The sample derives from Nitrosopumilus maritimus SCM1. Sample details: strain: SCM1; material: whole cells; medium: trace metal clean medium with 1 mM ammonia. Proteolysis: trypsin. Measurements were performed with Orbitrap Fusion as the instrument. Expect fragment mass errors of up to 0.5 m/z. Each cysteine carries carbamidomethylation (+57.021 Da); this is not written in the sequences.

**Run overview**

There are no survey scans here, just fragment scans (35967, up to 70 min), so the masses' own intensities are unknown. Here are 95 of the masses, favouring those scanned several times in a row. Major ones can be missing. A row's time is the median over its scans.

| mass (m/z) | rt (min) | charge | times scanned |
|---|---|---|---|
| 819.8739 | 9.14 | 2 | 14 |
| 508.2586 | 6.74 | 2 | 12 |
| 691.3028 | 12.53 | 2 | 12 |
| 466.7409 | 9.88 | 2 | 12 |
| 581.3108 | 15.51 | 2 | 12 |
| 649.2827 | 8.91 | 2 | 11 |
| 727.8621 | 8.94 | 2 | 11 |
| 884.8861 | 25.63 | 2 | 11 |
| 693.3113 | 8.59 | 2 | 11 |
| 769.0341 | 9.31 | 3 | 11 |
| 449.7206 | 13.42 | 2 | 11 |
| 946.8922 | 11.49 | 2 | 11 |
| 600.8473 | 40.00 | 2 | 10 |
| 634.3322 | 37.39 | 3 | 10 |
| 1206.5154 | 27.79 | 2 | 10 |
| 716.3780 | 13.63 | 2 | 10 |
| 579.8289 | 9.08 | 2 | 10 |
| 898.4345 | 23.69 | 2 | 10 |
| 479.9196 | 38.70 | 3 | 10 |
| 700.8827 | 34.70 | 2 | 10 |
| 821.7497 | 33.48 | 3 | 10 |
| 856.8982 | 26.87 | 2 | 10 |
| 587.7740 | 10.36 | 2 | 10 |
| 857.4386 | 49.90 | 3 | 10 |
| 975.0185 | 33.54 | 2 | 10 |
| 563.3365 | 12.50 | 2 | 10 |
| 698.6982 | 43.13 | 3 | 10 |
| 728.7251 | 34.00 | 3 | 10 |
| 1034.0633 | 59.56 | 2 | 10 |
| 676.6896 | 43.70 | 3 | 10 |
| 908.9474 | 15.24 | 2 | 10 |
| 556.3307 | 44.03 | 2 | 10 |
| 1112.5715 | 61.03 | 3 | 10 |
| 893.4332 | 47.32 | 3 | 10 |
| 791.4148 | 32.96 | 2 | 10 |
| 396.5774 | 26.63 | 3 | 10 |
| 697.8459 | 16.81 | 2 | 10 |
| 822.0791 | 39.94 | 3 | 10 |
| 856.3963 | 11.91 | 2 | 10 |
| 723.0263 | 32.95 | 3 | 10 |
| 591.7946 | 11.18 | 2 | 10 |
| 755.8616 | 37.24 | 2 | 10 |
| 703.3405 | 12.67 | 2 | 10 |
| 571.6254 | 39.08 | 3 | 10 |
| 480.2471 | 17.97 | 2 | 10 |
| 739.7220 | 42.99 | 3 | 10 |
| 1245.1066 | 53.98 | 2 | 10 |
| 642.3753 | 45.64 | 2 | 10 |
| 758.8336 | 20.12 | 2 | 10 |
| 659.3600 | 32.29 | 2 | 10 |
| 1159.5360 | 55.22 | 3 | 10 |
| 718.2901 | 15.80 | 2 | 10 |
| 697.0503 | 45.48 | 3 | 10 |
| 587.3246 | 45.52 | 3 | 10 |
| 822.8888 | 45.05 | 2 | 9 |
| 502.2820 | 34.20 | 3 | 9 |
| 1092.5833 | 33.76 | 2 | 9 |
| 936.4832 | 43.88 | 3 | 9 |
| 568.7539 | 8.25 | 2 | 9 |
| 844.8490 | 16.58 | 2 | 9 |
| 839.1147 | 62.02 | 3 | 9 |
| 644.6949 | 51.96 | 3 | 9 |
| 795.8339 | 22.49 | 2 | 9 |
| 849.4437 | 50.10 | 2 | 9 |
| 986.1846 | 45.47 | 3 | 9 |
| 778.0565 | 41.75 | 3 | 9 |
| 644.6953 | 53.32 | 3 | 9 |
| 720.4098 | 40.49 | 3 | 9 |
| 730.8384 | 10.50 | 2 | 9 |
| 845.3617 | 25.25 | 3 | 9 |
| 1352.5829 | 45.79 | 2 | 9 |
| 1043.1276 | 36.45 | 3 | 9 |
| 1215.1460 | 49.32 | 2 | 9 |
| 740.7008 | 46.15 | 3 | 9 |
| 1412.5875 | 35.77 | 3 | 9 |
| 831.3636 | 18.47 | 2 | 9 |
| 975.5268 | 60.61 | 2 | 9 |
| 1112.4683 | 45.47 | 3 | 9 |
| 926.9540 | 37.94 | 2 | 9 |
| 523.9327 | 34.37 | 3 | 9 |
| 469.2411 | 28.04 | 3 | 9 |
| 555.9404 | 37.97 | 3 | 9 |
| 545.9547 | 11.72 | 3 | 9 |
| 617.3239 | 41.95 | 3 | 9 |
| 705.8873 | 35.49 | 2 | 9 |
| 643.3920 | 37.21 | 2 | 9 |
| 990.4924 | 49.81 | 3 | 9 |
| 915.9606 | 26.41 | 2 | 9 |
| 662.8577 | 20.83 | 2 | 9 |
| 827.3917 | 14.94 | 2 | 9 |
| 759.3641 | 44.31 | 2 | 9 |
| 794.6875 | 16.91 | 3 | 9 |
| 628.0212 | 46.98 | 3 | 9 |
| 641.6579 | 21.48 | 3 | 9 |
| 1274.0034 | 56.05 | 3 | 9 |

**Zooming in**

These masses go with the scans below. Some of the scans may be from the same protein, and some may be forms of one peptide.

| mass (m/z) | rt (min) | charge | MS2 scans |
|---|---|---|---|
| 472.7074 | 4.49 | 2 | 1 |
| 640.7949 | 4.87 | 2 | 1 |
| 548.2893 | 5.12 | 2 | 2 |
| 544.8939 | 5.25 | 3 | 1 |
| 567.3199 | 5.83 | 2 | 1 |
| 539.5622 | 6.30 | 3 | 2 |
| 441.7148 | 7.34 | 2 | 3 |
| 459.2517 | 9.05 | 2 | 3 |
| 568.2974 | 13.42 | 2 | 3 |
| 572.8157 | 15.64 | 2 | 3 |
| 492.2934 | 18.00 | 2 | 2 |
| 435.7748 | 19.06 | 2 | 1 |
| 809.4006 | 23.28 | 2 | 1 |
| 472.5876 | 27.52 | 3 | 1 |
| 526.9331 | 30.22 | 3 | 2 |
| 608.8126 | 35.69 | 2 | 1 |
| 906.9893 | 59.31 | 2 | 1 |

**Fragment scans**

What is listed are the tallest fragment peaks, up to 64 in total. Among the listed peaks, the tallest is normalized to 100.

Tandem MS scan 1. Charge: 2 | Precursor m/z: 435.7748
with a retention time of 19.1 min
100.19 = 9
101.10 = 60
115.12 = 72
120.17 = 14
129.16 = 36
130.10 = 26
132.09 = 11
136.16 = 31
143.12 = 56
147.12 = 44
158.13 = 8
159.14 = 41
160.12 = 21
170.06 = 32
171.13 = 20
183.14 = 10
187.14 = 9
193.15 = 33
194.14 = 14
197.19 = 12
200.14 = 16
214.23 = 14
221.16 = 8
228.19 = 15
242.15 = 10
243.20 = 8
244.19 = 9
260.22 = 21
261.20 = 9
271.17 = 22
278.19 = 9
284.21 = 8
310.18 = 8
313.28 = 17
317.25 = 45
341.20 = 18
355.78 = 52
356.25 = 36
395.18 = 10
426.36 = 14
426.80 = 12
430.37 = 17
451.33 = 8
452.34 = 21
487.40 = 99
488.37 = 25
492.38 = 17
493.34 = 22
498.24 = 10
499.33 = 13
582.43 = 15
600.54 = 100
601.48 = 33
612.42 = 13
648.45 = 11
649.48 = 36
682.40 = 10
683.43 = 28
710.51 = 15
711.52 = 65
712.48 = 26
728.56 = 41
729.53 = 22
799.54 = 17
Interpreted peaks:
mz,ion
147.12,y1+
260.22,y2+
317.25,y3+
430.37,y4+
487.40,y5+
244.19,y5++
600.54,y6+
728.56,y7+
799.54,y8+
143.12,b2+
271.17,b3+
129.16,y1-H2O+
115.12,a2+
426.80,precursor-H2O++
488.37,y5+ isotope
601.48,y6+ isotope
729.53,y7+ isotope
Shortlist:
#1 AAQLGLGLK: almost certain
From: 3-hydroxybutyryl-CoA dehydrogenase (Nmar_1028, A9A3J2)

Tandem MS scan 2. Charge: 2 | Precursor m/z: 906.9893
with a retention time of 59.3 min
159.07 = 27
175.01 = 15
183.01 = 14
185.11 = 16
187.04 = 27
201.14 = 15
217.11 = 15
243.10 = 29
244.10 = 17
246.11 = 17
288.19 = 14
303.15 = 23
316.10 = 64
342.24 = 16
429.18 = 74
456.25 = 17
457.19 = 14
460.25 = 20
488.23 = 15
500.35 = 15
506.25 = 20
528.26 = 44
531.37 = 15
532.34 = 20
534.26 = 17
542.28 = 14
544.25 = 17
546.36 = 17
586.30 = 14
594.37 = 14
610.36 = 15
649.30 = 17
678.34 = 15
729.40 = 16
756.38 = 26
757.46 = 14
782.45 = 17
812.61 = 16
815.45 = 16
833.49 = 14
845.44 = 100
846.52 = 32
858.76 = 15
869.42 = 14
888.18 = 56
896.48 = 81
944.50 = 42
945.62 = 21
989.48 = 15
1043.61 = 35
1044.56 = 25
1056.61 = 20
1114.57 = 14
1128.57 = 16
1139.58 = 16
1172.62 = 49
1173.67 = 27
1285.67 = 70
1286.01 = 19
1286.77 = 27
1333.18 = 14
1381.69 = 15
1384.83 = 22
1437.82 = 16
Interpreted peaks:
mz,ion
506.25,y4+
845.44,y7+
944.50,y8+
1043.61,y9+
1172.62,y10+
1285.67,y11+
1384.83,y12+
187.04,b2+
316.10,b3+
429.18,b4+
528.26,b5+
869.42,b8+
488.23,y4-H2O+
159.07,a2+
288.19,a3+
500.35,a5+
846.52,y7+ isotope
945.62,y8+ isotope
1044.56,y9+ isotope
1173.67,y10+ isotope
Shortlist:
#1 DAELVIEVVPEIMDLK: almost certain
From: 3-hydroxybutyryl-CoA dehydrogenase (Nmar_1028, A9A3J2)

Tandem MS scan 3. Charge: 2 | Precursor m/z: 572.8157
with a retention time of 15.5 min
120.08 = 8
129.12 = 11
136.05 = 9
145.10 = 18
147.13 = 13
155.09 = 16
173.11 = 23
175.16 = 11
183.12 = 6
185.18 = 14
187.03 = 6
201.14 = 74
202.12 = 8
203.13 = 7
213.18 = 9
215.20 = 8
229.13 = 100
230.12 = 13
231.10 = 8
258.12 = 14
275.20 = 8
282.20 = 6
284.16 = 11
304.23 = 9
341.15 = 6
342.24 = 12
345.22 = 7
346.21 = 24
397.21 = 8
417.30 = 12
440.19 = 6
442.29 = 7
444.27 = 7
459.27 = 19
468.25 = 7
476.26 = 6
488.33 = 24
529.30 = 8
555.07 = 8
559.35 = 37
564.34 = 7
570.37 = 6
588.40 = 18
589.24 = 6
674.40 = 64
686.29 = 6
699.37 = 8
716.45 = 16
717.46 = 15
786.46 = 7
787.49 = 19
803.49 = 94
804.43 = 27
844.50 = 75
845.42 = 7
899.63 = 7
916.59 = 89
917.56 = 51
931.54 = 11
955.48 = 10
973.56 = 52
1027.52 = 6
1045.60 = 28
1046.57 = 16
Interpreted peaks:
mz,ion
147.13,y1+
275.20,y2+
346.21,y3+
459.27,y4+
588.40,y5+
716.45,y6+
803.49,y7+
916.59,y8+
1045.60,y9+
229.13,b2+
342.24,b3+
686.29,b6+
129.12,y1-H2O+
258.12,y2-NH3+
442.29,y4-NH3+
570.37,y5-H2O+
699.37,y6-NH3+
786.46,y7-NH3+
899.63,y8-NH3+
1027.52,y9-H2O+
201.14,a2+
529.30,a5+
589.24,y5+ isotope
804.43,y7+ isotope
917.56,y8+ isotope
1046.57,y9+ isotope
Shortlist:
#1 VELSQELAQK: almost certain
From: 3-hydroxybutyryl-CoA dehydrogenase (Nmar_1028, A9A3J2)

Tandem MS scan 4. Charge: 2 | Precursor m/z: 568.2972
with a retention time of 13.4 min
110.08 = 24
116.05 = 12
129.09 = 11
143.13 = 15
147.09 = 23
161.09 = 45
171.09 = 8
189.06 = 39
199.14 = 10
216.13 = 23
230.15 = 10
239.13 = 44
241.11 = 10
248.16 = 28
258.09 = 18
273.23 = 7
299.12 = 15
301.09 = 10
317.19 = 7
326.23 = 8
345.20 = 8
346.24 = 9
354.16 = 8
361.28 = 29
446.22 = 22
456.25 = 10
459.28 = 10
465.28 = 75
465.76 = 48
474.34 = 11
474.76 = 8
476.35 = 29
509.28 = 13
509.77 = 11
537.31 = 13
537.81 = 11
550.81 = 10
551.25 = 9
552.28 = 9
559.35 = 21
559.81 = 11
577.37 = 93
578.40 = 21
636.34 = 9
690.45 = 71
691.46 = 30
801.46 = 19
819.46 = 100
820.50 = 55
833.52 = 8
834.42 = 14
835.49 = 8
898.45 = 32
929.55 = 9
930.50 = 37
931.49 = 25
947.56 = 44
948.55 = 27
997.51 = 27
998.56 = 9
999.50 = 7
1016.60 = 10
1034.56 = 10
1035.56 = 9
Interpreted peaks:
mz,ion
147.09,y1+
248.16,y2+
361.28,y3+
476.35,y4+
577.37,y5+
690.45,y6+
819.46,y7+
947.56,y8+
474.34,y8++
1034.56,y9+
189.06,b2+
317.19,b3+
446.22,b4+
129.09,y1-H2O+
230.15,y2-H2O+
459.28,y4-NH3+
801.46,y7-H2O+
929.55,y8-H2O+
930.50,y8-NH3+
1016.60,y9-H2O+
171.09,b2-H2O+
299.12,b3-H2O+
161.09,a2+
578.40,y5+ isotope
691.46,y6+ isotope
820.50,y7+ isotope
931.49,y8-NH3+ isotope
948.55,y8+ isotope
Shortlist:
#1 TSQEITDLTK: almost certain
From: 3-hydroxybutyryl-CoA dehydrogenase (Nmar_1028, A9A3J2)

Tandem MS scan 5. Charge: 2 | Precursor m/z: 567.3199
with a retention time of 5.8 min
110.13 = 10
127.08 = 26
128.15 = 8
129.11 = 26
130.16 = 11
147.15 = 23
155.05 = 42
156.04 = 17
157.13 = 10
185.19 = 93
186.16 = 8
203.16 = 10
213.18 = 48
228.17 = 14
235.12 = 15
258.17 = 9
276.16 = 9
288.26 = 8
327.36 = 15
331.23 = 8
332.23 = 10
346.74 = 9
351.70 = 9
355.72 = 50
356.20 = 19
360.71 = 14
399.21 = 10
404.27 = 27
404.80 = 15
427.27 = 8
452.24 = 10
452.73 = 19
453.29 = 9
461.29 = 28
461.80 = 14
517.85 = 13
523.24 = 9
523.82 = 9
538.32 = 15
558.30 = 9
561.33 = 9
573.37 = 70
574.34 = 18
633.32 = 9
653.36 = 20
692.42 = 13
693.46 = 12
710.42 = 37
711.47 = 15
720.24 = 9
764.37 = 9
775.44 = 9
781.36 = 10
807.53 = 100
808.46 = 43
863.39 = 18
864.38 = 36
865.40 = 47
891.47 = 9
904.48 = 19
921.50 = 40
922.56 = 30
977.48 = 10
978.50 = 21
Interpreted peaks:
mz,ion
147.15,y1+
276.16,y2+
573.37,y5+
710.42,y6+
355.72,y6++
807.53,y7+
404.27,y7++
921.50,y8+
461.29,y8++
517.85,y9++
213.18,b2+
327.36,b3+
561.33,b5+
129.11,y1-H2O+
258.17,y2-H2O+
692.42,y6-H2O+
904.48,y8-NH3+
185.19,a2+
558.30,precursor-H2O++
110.13,imm H
574.34,y5+ isotope
711.47,y6+ isotope
808.46,y7+ isotope
922.56,y8+ isotope
Shortlist:
#1 VINPHPTVEK: almost certain
From: 3-hydroxybutyryl-CoA dehydrogenase (Nmar_1028, A9A3J2)

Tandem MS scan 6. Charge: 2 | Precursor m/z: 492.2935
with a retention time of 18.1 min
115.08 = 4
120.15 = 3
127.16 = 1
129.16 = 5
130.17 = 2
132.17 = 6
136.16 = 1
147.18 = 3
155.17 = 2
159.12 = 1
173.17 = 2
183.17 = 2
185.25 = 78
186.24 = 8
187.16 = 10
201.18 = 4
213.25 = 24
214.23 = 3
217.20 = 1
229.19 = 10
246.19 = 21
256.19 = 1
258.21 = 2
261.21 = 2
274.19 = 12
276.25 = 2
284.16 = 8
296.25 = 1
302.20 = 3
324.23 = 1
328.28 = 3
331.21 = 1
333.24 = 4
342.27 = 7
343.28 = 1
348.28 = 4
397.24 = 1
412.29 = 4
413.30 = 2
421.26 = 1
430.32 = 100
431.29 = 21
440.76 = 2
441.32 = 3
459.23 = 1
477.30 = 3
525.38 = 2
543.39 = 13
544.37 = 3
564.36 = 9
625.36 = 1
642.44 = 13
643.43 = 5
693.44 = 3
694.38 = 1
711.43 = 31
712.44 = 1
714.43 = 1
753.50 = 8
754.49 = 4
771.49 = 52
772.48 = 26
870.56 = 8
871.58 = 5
Interpreted peaks:
mz,ion
147.18,y1+
276.25,y2+
333.24,y3+
430.32,y4+
543.39,y5+
642.44,y6+
771.49,y7+
870.56,y8+
213.25,b2+
342.27,b3+
441.32,b4+
129.16,y1-H2O+
412.29,y4-H2O+
753.50,y7-H2O+
185.25,a2+
431.29,y4+ isotope
544.37,y5+ isotope
643.43,y6+ isotope
772.48,y7+ isotope
871.58,y8+ isotope
Shortlist:
#1 LVEVIPGEK: almost certain
From: 3-hydroxybutyryl-CoA dehydrogenase (Nmar_1028, A9A3J2)

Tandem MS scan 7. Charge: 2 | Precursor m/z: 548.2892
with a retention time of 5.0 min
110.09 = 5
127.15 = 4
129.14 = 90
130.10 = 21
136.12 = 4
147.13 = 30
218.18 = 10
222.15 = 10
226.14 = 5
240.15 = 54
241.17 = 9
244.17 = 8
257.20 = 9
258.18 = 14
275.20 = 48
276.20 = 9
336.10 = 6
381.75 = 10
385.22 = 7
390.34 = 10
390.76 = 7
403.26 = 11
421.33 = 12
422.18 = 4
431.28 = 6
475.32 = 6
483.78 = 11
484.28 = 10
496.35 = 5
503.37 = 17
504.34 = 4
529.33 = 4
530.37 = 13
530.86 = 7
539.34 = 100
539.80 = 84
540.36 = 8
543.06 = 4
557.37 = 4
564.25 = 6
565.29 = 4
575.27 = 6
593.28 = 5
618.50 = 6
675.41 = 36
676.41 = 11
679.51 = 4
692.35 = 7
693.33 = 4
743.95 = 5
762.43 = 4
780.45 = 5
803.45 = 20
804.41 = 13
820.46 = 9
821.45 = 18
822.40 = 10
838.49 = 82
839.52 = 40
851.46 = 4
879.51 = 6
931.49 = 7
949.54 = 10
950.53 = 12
Interpreted peaks:
mz,ion
147.13,y1+
275.20,y2+
390.34,y3+
503.37,y4+
618.50,y5+
675.41,y6+
838.49,y7+
483.78,y8++
258.18,b2+
421.33,b3+
593.28,b5+
821.45,b7+
949.54,b8+
129.14,y1-H2O+
257.20,y2-H2O+
820.46,y7-H2O+
240.15,b2-H2O+
403.26,b3-H2O+
575.27,b5-H2O+
803.45,b7-H2O+
931.49,b8-H2O+
539.34,precursor-H2O++
136.12,imm Y
422.18,b3+ isotope
504.34,y4+ isotope
676.41,y6+ isotope
822.40,b7+ isotope
839.52,y7+ isotope
Shortlist:
#1 EKYGDLDKK: almost certain
From: Periplasmic ligand-binding sensor protein (Nmar_0363, A9A475)

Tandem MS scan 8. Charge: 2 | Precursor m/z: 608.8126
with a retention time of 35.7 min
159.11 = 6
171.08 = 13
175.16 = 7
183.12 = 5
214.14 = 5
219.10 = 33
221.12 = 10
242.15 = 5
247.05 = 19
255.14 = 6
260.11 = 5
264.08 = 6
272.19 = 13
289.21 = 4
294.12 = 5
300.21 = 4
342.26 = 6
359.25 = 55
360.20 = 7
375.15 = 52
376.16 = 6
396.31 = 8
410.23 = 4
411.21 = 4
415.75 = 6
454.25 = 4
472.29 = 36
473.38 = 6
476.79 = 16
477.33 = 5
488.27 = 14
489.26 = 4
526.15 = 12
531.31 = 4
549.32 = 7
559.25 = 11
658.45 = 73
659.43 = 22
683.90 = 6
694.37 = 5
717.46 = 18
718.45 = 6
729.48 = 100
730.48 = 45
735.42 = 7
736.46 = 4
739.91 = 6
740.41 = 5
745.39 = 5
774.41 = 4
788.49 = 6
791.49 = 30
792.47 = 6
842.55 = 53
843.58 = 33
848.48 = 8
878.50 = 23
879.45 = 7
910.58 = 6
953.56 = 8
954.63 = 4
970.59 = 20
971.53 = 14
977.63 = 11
Interpreted peaks:
mz,ion
175.16,y1+
272.19,y2+
359.25,y3+
472.29,y4+
658.45,y5+
729.48,y6+
842.55,y7+
970.59,y8+
247.05,b2+
375.15,b3+
488.27,b4+
559.25,b5+
745.39,b6+
255.14,y2-NH3+
342.26,y3-NH3+
454.25,y4-H2O+
953.56,y8-NH3+
476.79,y8-H2O++
219.10,a2+
531.31,a5+
159.11,imm W
360.20,y3+ isotope
376.16,b3+ isotope
473.38,y4+ isotope
489.26,b4+ isotope
659.43,y5+ isotope
730.48,y6+ isotope
843.58,y7+ isotope
954.63,y8-NH3+ isotope
971.53,y8+ isotope
Shortlist:
#1 DMQLAWISPR: almost certain
From: Periplasmic ligand-binding sensor protein (Nmar_0363, A9A475)

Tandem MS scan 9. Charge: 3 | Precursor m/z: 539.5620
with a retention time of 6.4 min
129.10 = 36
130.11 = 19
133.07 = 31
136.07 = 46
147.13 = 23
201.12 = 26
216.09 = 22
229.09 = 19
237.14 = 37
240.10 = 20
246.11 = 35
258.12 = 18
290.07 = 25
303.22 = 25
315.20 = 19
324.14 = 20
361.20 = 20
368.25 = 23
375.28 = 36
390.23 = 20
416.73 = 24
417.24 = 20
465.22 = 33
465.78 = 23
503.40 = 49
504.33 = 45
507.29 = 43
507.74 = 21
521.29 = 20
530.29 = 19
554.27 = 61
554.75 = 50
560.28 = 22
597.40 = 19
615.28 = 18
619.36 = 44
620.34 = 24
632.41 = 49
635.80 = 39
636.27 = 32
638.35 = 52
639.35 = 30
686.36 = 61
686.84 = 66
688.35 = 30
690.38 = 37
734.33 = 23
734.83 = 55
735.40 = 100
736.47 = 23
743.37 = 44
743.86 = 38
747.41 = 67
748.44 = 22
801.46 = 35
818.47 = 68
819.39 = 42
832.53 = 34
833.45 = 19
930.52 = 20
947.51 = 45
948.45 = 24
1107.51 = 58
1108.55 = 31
Interpreted peaks:
mz,ion
147.13,y1+
303.22,y2+
503.40,y4+
632.41,y5+
747.41,y6+
818.47,y7+
947.51,y8+
1107.51,y9+
554.27,y9++
635.80,y10++
686.36,y11++
743.37,y12++
246.11,b2+
615.28,y5-NH3+
930.52,y8-NH3+
734.33,y12-H2O++
229.09,b2-NH3+
136.07,imm Y
748.44,y6+ isotope
819.39,y7+ isotope
948.45,y8+ isotope
1108.55,y9+ isotope
Shortlist:
#1 MNTYCEADEAERK: almost certain
From: Periplasmic ligand-binding sensor protein (Nmar_0363, A9A475)

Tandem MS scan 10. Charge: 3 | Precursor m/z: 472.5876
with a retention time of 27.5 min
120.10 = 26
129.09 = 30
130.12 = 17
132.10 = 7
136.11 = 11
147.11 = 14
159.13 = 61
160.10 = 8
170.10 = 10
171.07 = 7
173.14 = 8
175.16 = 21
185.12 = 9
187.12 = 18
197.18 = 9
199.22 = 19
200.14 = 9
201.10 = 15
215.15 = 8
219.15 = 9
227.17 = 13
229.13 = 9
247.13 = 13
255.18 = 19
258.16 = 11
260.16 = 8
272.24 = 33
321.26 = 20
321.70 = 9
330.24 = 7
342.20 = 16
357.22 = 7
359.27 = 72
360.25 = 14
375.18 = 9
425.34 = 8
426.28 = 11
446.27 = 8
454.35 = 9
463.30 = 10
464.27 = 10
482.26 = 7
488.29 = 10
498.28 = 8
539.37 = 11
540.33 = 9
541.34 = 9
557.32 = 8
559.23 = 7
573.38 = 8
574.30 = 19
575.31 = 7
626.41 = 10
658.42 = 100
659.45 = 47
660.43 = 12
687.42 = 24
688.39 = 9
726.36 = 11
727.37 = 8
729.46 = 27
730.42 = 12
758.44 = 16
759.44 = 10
Relative to scan 8, this peptide measures about 199.13 Da heavier. Shared peaks include that scan's y1+, y2+, y3+, y5+ and y6+. Moved by the same mass: that scan's b2+ to 446.27 (b4+ here), b3+ to 574.30 (b5+ here), b4+ to 687.42 (b6+ here), b5+ to 758.44 (b7+ here).
Interpreted peaks:
mz,ion
175.16,y1+
272.24,y2+
359.27,y3+
658.42,y5+
729.46,y6+
446.27,b4+
574.30,b5+
687.42,b6+
758.44,b7+
255.18,y2-NH3+
342.20,y3-NH3+
454.35,y4-H2O+
557.32,b5-NH3+
159.13,imm W
360.25,y3+ isotope
575.31,b5+ isotope
659.45,y5+ isotope
688.39,b6+ isotope
730.42,y6+ isotope
759.44,b7+ isotope
Shortlist:
#1 AKDMQLAWISPR: almost certain
From: Periplasmic ligand-binding sensor protein (Nmar_0363, A9A475)

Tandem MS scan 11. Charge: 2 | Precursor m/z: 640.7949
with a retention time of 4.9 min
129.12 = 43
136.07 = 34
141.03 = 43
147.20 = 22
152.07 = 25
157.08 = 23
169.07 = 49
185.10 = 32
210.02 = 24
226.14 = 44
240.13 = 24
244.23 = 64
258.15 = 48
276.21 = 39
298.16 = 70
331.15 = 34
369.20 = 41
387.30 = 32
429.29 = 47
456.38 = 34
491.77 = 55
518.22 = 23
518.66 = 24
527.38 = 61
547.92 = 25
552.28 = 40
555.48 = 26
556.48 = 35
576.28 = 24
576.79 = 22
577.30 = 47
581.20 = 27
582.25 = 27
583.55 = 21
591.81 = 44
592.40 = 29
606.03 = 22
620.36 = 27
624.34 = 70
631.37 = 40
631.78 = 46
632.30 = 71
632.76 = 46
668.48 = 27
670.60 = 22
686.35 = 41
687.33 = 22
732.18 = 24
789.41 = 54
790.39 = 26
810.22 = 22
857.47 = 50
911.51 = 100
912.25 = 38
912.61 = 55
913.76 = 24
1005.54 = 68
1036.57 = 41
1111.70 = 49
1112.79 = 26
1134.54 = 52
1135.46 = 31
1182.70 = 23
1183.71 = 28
Interpreted peaks:
mz,ion
147.20,y1+
276.21,y2+
789.41,b7+
1005.54,b9+
1134.54,b10+
129.12,y1-H2O+
258.15,a2+
576.28,y10++ or y5-NH3+
631.78,precursor-H2O++
790.39,b7+ isotope
1135.46,b10+ isotope
Shortlist:
#1 ERAAEMTSEEK: highly likely
From: Periplasmic ligand-binding sensor protein (Nmar_0363, A9A475)

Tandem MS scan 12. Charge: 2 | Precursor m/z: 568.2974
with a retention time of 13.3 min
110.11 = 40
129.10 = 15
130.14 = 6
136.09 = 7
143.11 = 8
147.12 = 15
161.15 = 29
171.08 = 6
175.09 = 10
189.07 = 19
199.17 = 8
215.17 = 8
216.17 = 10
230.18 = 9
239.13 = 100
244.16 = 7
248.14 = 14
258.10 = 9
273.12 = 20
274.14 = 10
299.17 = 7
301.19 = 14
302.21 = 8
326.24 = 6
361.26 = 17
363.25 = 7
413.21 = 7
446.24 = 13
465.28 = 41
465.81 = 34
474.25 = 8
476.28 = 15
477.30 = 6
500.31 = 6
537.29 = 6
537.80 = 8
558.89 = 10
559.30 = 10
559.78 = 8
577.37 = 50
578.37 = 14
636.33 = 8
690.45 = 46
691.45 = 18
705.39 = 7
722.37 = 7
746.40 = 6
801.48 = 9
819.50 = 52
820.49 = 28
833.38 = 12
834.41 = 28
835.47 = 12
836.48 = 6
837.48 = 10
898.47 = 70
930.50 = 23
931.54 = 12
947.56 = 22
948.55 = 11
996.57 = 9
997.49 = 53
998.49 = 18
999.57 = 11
The same precursor as scan 4 and at about the same time. The peaks in common include scan 4's y2+, y3+, y4+, y5+, y6+, y7+, y8+ and y8++.
Interpreted peaks:
mz,ion
147.12,y1+
248.14,y2+
361.26,y3+
476.28,y4+
577.37,y5+
690.45,y6+
819.50,y7+
947.56,y8+
474.25,y8++
189.07,b2+
446.24,b4+
129.10,y1-H2O+
230.18,y2-H2O+
801.48,y7-H2O+
930.50,y8-NH3+
465.28,y8-H2O++
171.08,b2-H2O+
299.17,b3-H2O+
161.15,a2+
477.30,y4+ isotope
578.37,y5+ isotope
691.45,y6+ isotope
820.49,y7+ isotope
931.54,y8-NH3+ isotope
948.55,y8+ isotope
Shortlist:
#1 TSQEITDLTK: almost certain
From: 3-hydroxybutyryl-CoA dehydrogenase (Nmar_1028, A9A3J2)

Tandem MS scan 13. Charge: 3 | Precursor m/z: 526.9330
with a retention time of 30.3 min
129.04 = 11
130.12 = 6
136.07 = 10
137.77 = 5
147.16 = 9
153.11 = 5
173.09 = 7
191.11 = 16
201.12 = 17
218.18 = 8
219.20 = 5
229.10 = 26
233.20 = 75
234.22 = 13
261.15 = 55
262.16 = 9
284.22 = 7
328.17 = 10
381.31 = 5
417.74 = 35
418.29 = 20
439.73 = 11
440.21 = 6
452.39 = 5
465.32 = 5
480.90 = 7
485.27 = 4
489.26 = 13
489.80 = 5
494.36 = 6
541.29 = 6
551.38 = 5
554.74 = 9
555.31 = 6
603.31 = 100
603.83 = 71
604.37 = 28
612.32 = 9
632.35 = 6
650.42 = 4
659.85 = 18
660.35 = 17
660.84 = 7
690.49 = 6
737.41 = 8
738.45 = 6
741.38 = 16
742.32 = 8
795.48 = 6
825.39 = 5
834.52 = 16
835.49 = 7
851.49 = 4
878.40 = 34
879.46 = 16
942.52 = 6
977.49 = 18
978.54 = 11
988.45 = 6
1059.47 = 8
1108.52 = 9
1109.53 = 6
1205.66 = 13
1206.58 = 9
Interpreted peaks:
mz,ion
147.16,y1+
218.18,y2+
381.31,y3+
191.11,y3++
541.29,y4+
612.32,y5+
741.38,y6+
878.40,y7+
439.73,y7++
977.49,y8+
489.26,y8++
1108.52,y9+
554.74,y9++
1205.66,y10+
603.31,y10++
659.85,y11++
261.15,b2+
129.04,y1-H2O+
201.12,y2-NH3+
233.20,a2+
136.07,imm Y
742.32,y6+ isotope
879.46,y7+ isotope
978.54,y8+ isotope
1109.53,y9+ isotope
1206.58,y10+ isotope
Shortlist:
#1 LFIPMVHEACYAK: almost certain
From: 3-hydroxybutyryl-CoA dehydrogenase (Nmar_1028, A9A3J2)

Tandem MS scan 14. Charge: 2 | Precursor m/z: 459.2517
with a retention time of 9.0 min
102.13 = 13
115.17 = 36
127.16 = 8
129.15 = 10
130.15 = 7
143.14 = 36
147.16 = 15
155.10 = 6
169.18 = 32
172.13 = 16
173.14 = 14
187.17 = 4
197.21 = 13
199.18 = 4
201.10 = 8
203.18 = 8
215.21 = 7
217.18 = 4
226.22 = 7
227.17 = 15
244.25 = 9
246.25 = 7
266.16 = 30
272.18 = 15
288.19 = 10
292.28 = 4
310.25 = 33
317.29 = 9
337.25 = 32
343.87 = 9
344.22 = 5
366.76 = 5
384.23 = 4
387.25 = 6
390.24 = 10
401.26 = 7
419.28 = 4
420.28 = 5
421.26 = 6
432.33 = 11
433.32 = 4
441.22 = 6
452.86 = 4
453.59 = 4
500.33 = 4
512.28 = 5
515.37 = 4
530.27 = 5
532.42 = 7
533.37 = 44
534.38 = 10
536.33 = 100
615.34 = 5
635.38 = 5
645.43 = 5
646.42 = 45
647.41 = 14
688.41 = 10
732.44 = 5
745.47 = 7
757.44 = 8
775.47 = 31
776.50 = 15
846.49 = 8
Interpreted peaks:
mz,ion
147.16,y1+
246.25,y2+
317.29,y3+
432.33,y4+
533.37,y5+
646.42,y6+
775.47,y7+
846.49,y8+
143.14,b2+
272.18,b3+
129.15,y1-H2O+
515.37,y5-H2O+
757.44,y7-H2O+
115.17,a2+
244.25,a3+
433.32,y4+ isotope
534.38,y5+ isotope
647.41,y6+ isotope
776.50,y7+ isotope
Shortlist:
#1 AAEITDAVK: almost certain
From: Periplasmic ligand-binding sensor protein (Nmar_0363, A9A475)

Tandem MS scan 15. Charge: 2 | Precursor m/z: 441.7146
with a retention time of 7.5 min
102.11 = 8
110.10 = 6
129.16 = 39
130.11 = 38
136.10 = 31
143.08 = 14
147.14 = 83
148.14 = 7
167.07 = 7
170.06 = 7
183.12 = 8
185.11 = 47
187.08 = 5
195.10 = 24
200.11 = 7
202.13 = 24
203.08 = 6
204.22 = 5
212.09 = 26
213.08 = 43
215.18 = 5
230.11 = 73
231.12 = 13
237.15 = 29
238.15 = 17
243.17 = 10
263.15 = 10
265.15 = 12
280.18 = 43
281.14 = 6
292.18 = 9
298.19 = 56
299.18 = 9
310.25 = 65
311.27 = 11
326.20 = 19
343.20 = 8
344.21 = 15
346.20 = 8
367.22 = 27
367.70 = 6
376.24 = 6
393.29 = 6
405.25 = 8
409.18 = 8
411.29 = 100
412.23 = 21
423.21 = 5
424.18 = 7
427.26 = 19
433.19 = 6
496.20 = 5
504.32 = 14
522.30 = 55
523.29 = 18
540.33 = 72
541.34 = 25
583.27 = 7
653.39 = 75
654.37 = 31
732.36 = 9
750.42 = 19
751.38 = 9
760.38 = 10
Interpreted peaks:
mz,ion
147.14,y1+
310.25,y2+
411.29,y3+
540.33,y4+
653.39,y5+
230.11,b2+
343.20,b3+
129.16,y1-H2O+
292.18,y2-H2O+
393.29,y3-H2O+
750.42,y6-NH3+
212.09,b2-H2O+
213.08,b2-NH3+
326.20,b3-NH3+
202.13,a2+
136.10,imm Y
412.23,y3+ isotope
541.34,y4+ isotope
654.37,y5+ isotope
751.38,y6-NH3+ isotope
Shortlist:
#1 DNLETYK: almost certain
From: Periplasmic ligand-binding sensor protein (Nmar_0363, A9A475)

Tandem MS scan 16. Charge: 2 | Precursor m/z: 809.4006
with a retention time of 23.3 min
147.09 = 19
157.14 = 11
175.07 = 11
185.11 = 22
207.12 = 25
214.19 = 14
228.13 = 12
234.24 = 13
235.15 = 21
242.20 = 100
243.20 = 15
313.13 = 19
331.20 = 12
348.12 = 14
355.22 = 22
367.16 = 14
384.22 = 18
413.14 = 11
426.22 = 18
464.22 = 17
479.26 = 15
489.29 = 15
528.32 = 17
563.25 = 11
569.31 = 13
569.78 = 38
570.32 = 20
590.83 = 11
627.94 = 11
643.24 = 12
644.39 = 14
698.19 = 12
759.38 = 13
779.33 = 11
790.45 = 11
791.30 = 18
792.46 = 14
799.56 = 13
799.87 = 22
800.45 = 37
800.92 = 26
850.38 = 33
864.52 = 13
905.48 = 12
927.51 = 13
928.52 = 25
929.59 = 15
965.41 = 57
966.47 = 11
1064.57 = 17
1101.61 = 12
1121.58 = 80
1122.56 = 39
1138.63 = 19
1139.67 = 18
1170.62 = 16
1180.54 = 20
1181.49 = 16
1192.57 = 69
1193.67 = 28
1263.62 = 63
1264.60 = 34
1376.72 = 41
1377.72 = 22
Interpreted peaks:
mz,ion
175.07,y1+
464.22,y3+
563.25,y4+
779.33,y6+
850.38,y7+
965.41,y8+
1064.57,y9+
1121.58,y10+
1192.57,y11+
1263.62,y12+
1376.72,y13+
242.20,b2+
355.22,b3+
426.22,b4+
157.14,y1-H2O+
479.26,b5-H2O+
214.19,a2+
800.45,precursor-H2O++
966.47,y8+ isotope
1122.56,y10+ isotope
1193.67,y11+ isotope
1264.60,y12+ isotope
1377.72,y13+ isotope
Shortlist:
#1 IQIAAGVDASEVECR: almost certain
From: Periplasmic ligand-binding sensor protein (Nmar_0363, A9A475)

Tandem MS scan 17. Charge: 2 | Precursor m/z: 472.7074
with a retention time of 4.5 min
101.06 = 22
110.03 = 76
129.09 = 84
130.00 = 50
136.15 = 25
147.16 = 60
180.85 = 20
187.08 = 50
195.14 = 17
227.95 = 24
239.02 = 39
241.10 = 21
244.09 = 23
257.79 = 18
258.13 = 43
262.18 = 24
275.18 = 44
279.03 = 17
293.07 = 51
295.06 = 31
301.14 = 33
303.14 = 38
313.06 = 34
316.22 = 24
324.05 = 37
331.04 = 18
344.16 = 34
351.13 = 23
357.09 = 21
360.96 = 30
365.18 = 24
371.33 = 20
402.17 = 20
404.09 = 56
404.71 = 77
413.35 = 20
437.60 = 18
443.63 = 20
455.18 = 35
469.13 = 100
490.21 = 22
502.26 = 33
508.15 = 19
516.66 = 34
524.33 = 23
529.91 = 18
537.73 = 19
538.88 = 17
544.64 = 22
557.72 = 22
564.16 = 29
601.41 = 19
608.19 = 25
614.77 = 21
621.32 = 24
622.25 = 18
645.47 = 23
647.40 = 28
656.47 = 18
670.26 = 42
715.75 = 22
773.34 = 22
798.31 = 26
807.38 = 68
Interpreted peaks:
mz,ion
147.16,y1+
262.18,y2+
670.26,y5+
807.38,y6+
275.18,b2+
798.31,b6+
129.09,y1-H2O+
244.09,y2-H2O+
502.26,b4-H2O+
136.15,imm Y
Shortlist:
#1 HHMNYDK: almost certain
From: Periplasmic ligand-binding sensor protein (Nmar_0363, A9A475)

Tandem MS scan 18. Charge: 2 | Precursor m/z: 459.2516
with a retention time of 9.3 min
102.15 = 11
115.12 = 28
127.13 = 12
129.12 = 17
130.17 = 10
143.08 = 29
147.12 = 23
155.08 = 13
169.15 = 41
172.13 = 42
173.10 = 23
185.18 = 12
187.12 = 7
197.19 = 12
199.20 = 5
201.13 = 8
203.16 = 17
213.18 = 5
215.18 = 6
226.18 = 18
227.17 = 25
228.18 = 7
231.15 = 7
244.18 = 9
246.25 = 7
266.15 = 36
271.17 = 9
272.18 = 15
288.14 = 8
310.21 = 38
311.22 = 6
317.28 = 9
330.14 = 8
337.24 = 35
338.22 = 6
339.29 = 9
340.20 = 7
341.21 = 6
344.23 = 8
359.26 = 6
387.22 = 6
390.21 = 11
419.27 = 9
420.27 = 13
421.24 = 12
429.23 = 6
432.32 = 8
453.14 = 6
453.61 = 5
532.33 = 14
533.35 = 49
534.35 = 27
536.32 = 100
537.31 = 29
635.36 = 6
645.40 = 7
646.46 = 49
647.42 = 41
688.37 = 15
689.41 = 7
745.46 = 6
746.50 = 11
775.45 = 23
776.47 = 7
The same precursor as scan 14 and at about the same time. Recurring here: scan 14's b3+, y1+, y2+, y3+, y4+, y5+, y6+ and y7+.
Interpreted peaks:
mz,ion
147.12,y1+
246.25,y2+
317.28,y3+
432.32,y4+
533.35,y5+
646.46,y6+
775.45,y7+
143.08,b2+
272.18,b3+
129.12,y1-H2O+
115.12,a2+
244.18,a3+
776.47,y7+ isotope
Shortlist:
#1 AAEITDAVK: almost certain
From: Periplasmic ligand-binding sensor protein (Nmar_0363, A9A475)

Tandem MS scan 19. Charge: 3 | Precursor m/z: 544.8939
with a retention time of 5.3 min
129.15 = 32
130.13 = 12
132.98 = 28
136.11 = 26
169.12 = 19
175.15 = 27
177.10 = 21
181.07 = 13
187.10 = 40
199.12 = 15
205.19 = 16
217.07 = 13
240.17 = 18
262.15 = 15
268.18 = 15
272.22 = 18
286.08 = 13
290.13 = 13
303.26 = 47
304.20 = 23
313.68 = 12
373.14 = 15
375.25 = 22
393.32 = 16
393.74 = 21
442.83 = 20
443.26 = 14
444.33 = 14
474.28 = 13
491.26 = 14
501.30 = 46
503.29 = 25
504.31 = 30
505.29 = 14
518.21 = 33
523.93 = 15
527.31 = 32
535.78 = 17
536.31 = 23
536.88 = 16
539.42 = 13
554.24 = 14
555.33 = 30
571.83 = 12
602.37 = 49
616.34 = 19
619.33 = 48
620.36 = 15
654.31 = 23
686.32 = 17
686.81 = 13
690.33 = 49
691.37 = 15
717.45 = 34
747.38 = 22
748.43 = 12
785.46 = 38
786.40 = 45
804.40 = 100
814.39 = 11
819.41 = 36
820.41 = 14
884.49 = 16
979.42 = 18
Against scan 9, this peptide measures about 16.00 Da heavier. Recurring here: scan 9's y2+, y4+, y6+ and y9++. Moved by the same mass: that scan's b2+ to 262.15.
Interpreted peaks:
mz,ion
303.26,y2+
503.29,y4+
747.38,y6+
474.28,y8++
554.24,y9++
262.15,b2+
501.30,b8++
129.15,y1-H2O+
686.32,b5+ or y11++
136.11,imm Y
748.43,y6+ isotope
Shortlist:
#1 M[+15.9949]NTYCEADEAERK: highly likely
From: Periplasmic ligand-binding sensor protein (Nmar_0363, A9A475)

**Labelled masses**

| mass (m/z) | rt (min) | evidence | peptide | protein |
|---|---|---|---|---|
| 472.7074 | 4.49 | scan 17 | HHMNYDK | Periplasmic ligand-binding sensor protein (A9A475) |
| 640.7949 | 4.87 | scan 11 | ERAAEMTSEEK | Periplasmic ligand-binding sensor protein (A9A475) |
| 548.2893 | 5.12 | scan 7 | EKYGDLDKK | Periplasmic ligand-binding sensor protein (A9A475) |
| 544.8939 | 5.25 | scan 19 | M[+15.9949]NTYCEADEAERK | Periplasmic ligand-binding sensor protein (A9A475) |
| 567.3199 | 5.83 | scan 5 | VINPHPTVEK | 3-hydroxybutyryl-CoA dehydrogenase (A9A3J2) |
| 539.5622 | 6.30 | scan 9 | MNTYCEADEAERK | Periplasmic ligand-binding sensor protein (A9A475) |
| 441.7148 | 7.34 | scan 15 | DNLETYK | Periplasmic ligand-binding sensor protein (A9A475) |
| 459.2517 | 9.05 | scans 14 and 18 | AAEITDAVK | Periplasmic ligand-binding sensor protein (A9A475) |
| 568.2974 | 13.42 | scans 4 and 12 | TSQEITDLTK | 3-hydroxybutyryl-CoA dehydrogenase (A9A3J2) |
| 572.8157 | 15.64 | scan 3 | VELSQELAQK | 3-hydroxybutyryl-CoA dehydrogenase (A9A3J2) |
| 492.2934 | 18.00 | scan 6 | LVEVIPGEK | 3-hydroxybutyryl-CoA dehydrogenase (A9A3J2) |
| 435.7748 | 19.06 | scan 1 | AAQLGLGLK | 3-hydroxybutyryl-CoA dehydrogenase (A9A3J2) |
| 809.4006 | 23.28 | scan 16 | IQIAAGVDASEVECR | Periplasmic ligand-binding sensor protein (A9A475) |
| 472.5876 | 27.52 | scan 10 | AKDMQLAWISPR | Periplasmic ligand-binding sensor protein (A9A475) |
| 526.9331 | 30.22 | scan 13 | LFIPMVHEACYAK | 3-hydroxybutyryl-CoA dehydrogenase (A9A3J2) |
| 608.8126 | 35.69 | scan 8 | DMQLAWISPR | Periplasmic ligand-binding sensor protein (A9A475) |
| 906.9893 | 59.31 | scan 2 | DAELVIEVVPEIMDLK | 3-hydroxybutyryl-CoA dehydrogenase (A9A3J2) |

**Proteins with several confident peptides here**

- Scans 1, 2, 3, 4, 5, 6, 12 and 13: 7 peptides of 3-hydroxybutyryl-CoA dehydrogenase (Nmar_1028, A9A3J2). These scans cover residues 83-98, 151-169, 194-206, 256-265, 291-300 and 331-339 of its 379 residues.
- Scans 7, 8, 9, 10, 11, 14, 15, 16, 17, 18 and 19: 9 peptides of Periplasmic ligand-binding sensor protein (Nmar_0363, A9A475). These scans cover residues 266-278, 283-289, 301-307, 317-325, 395-403, 446-456 and 467-493 of its 528 residues.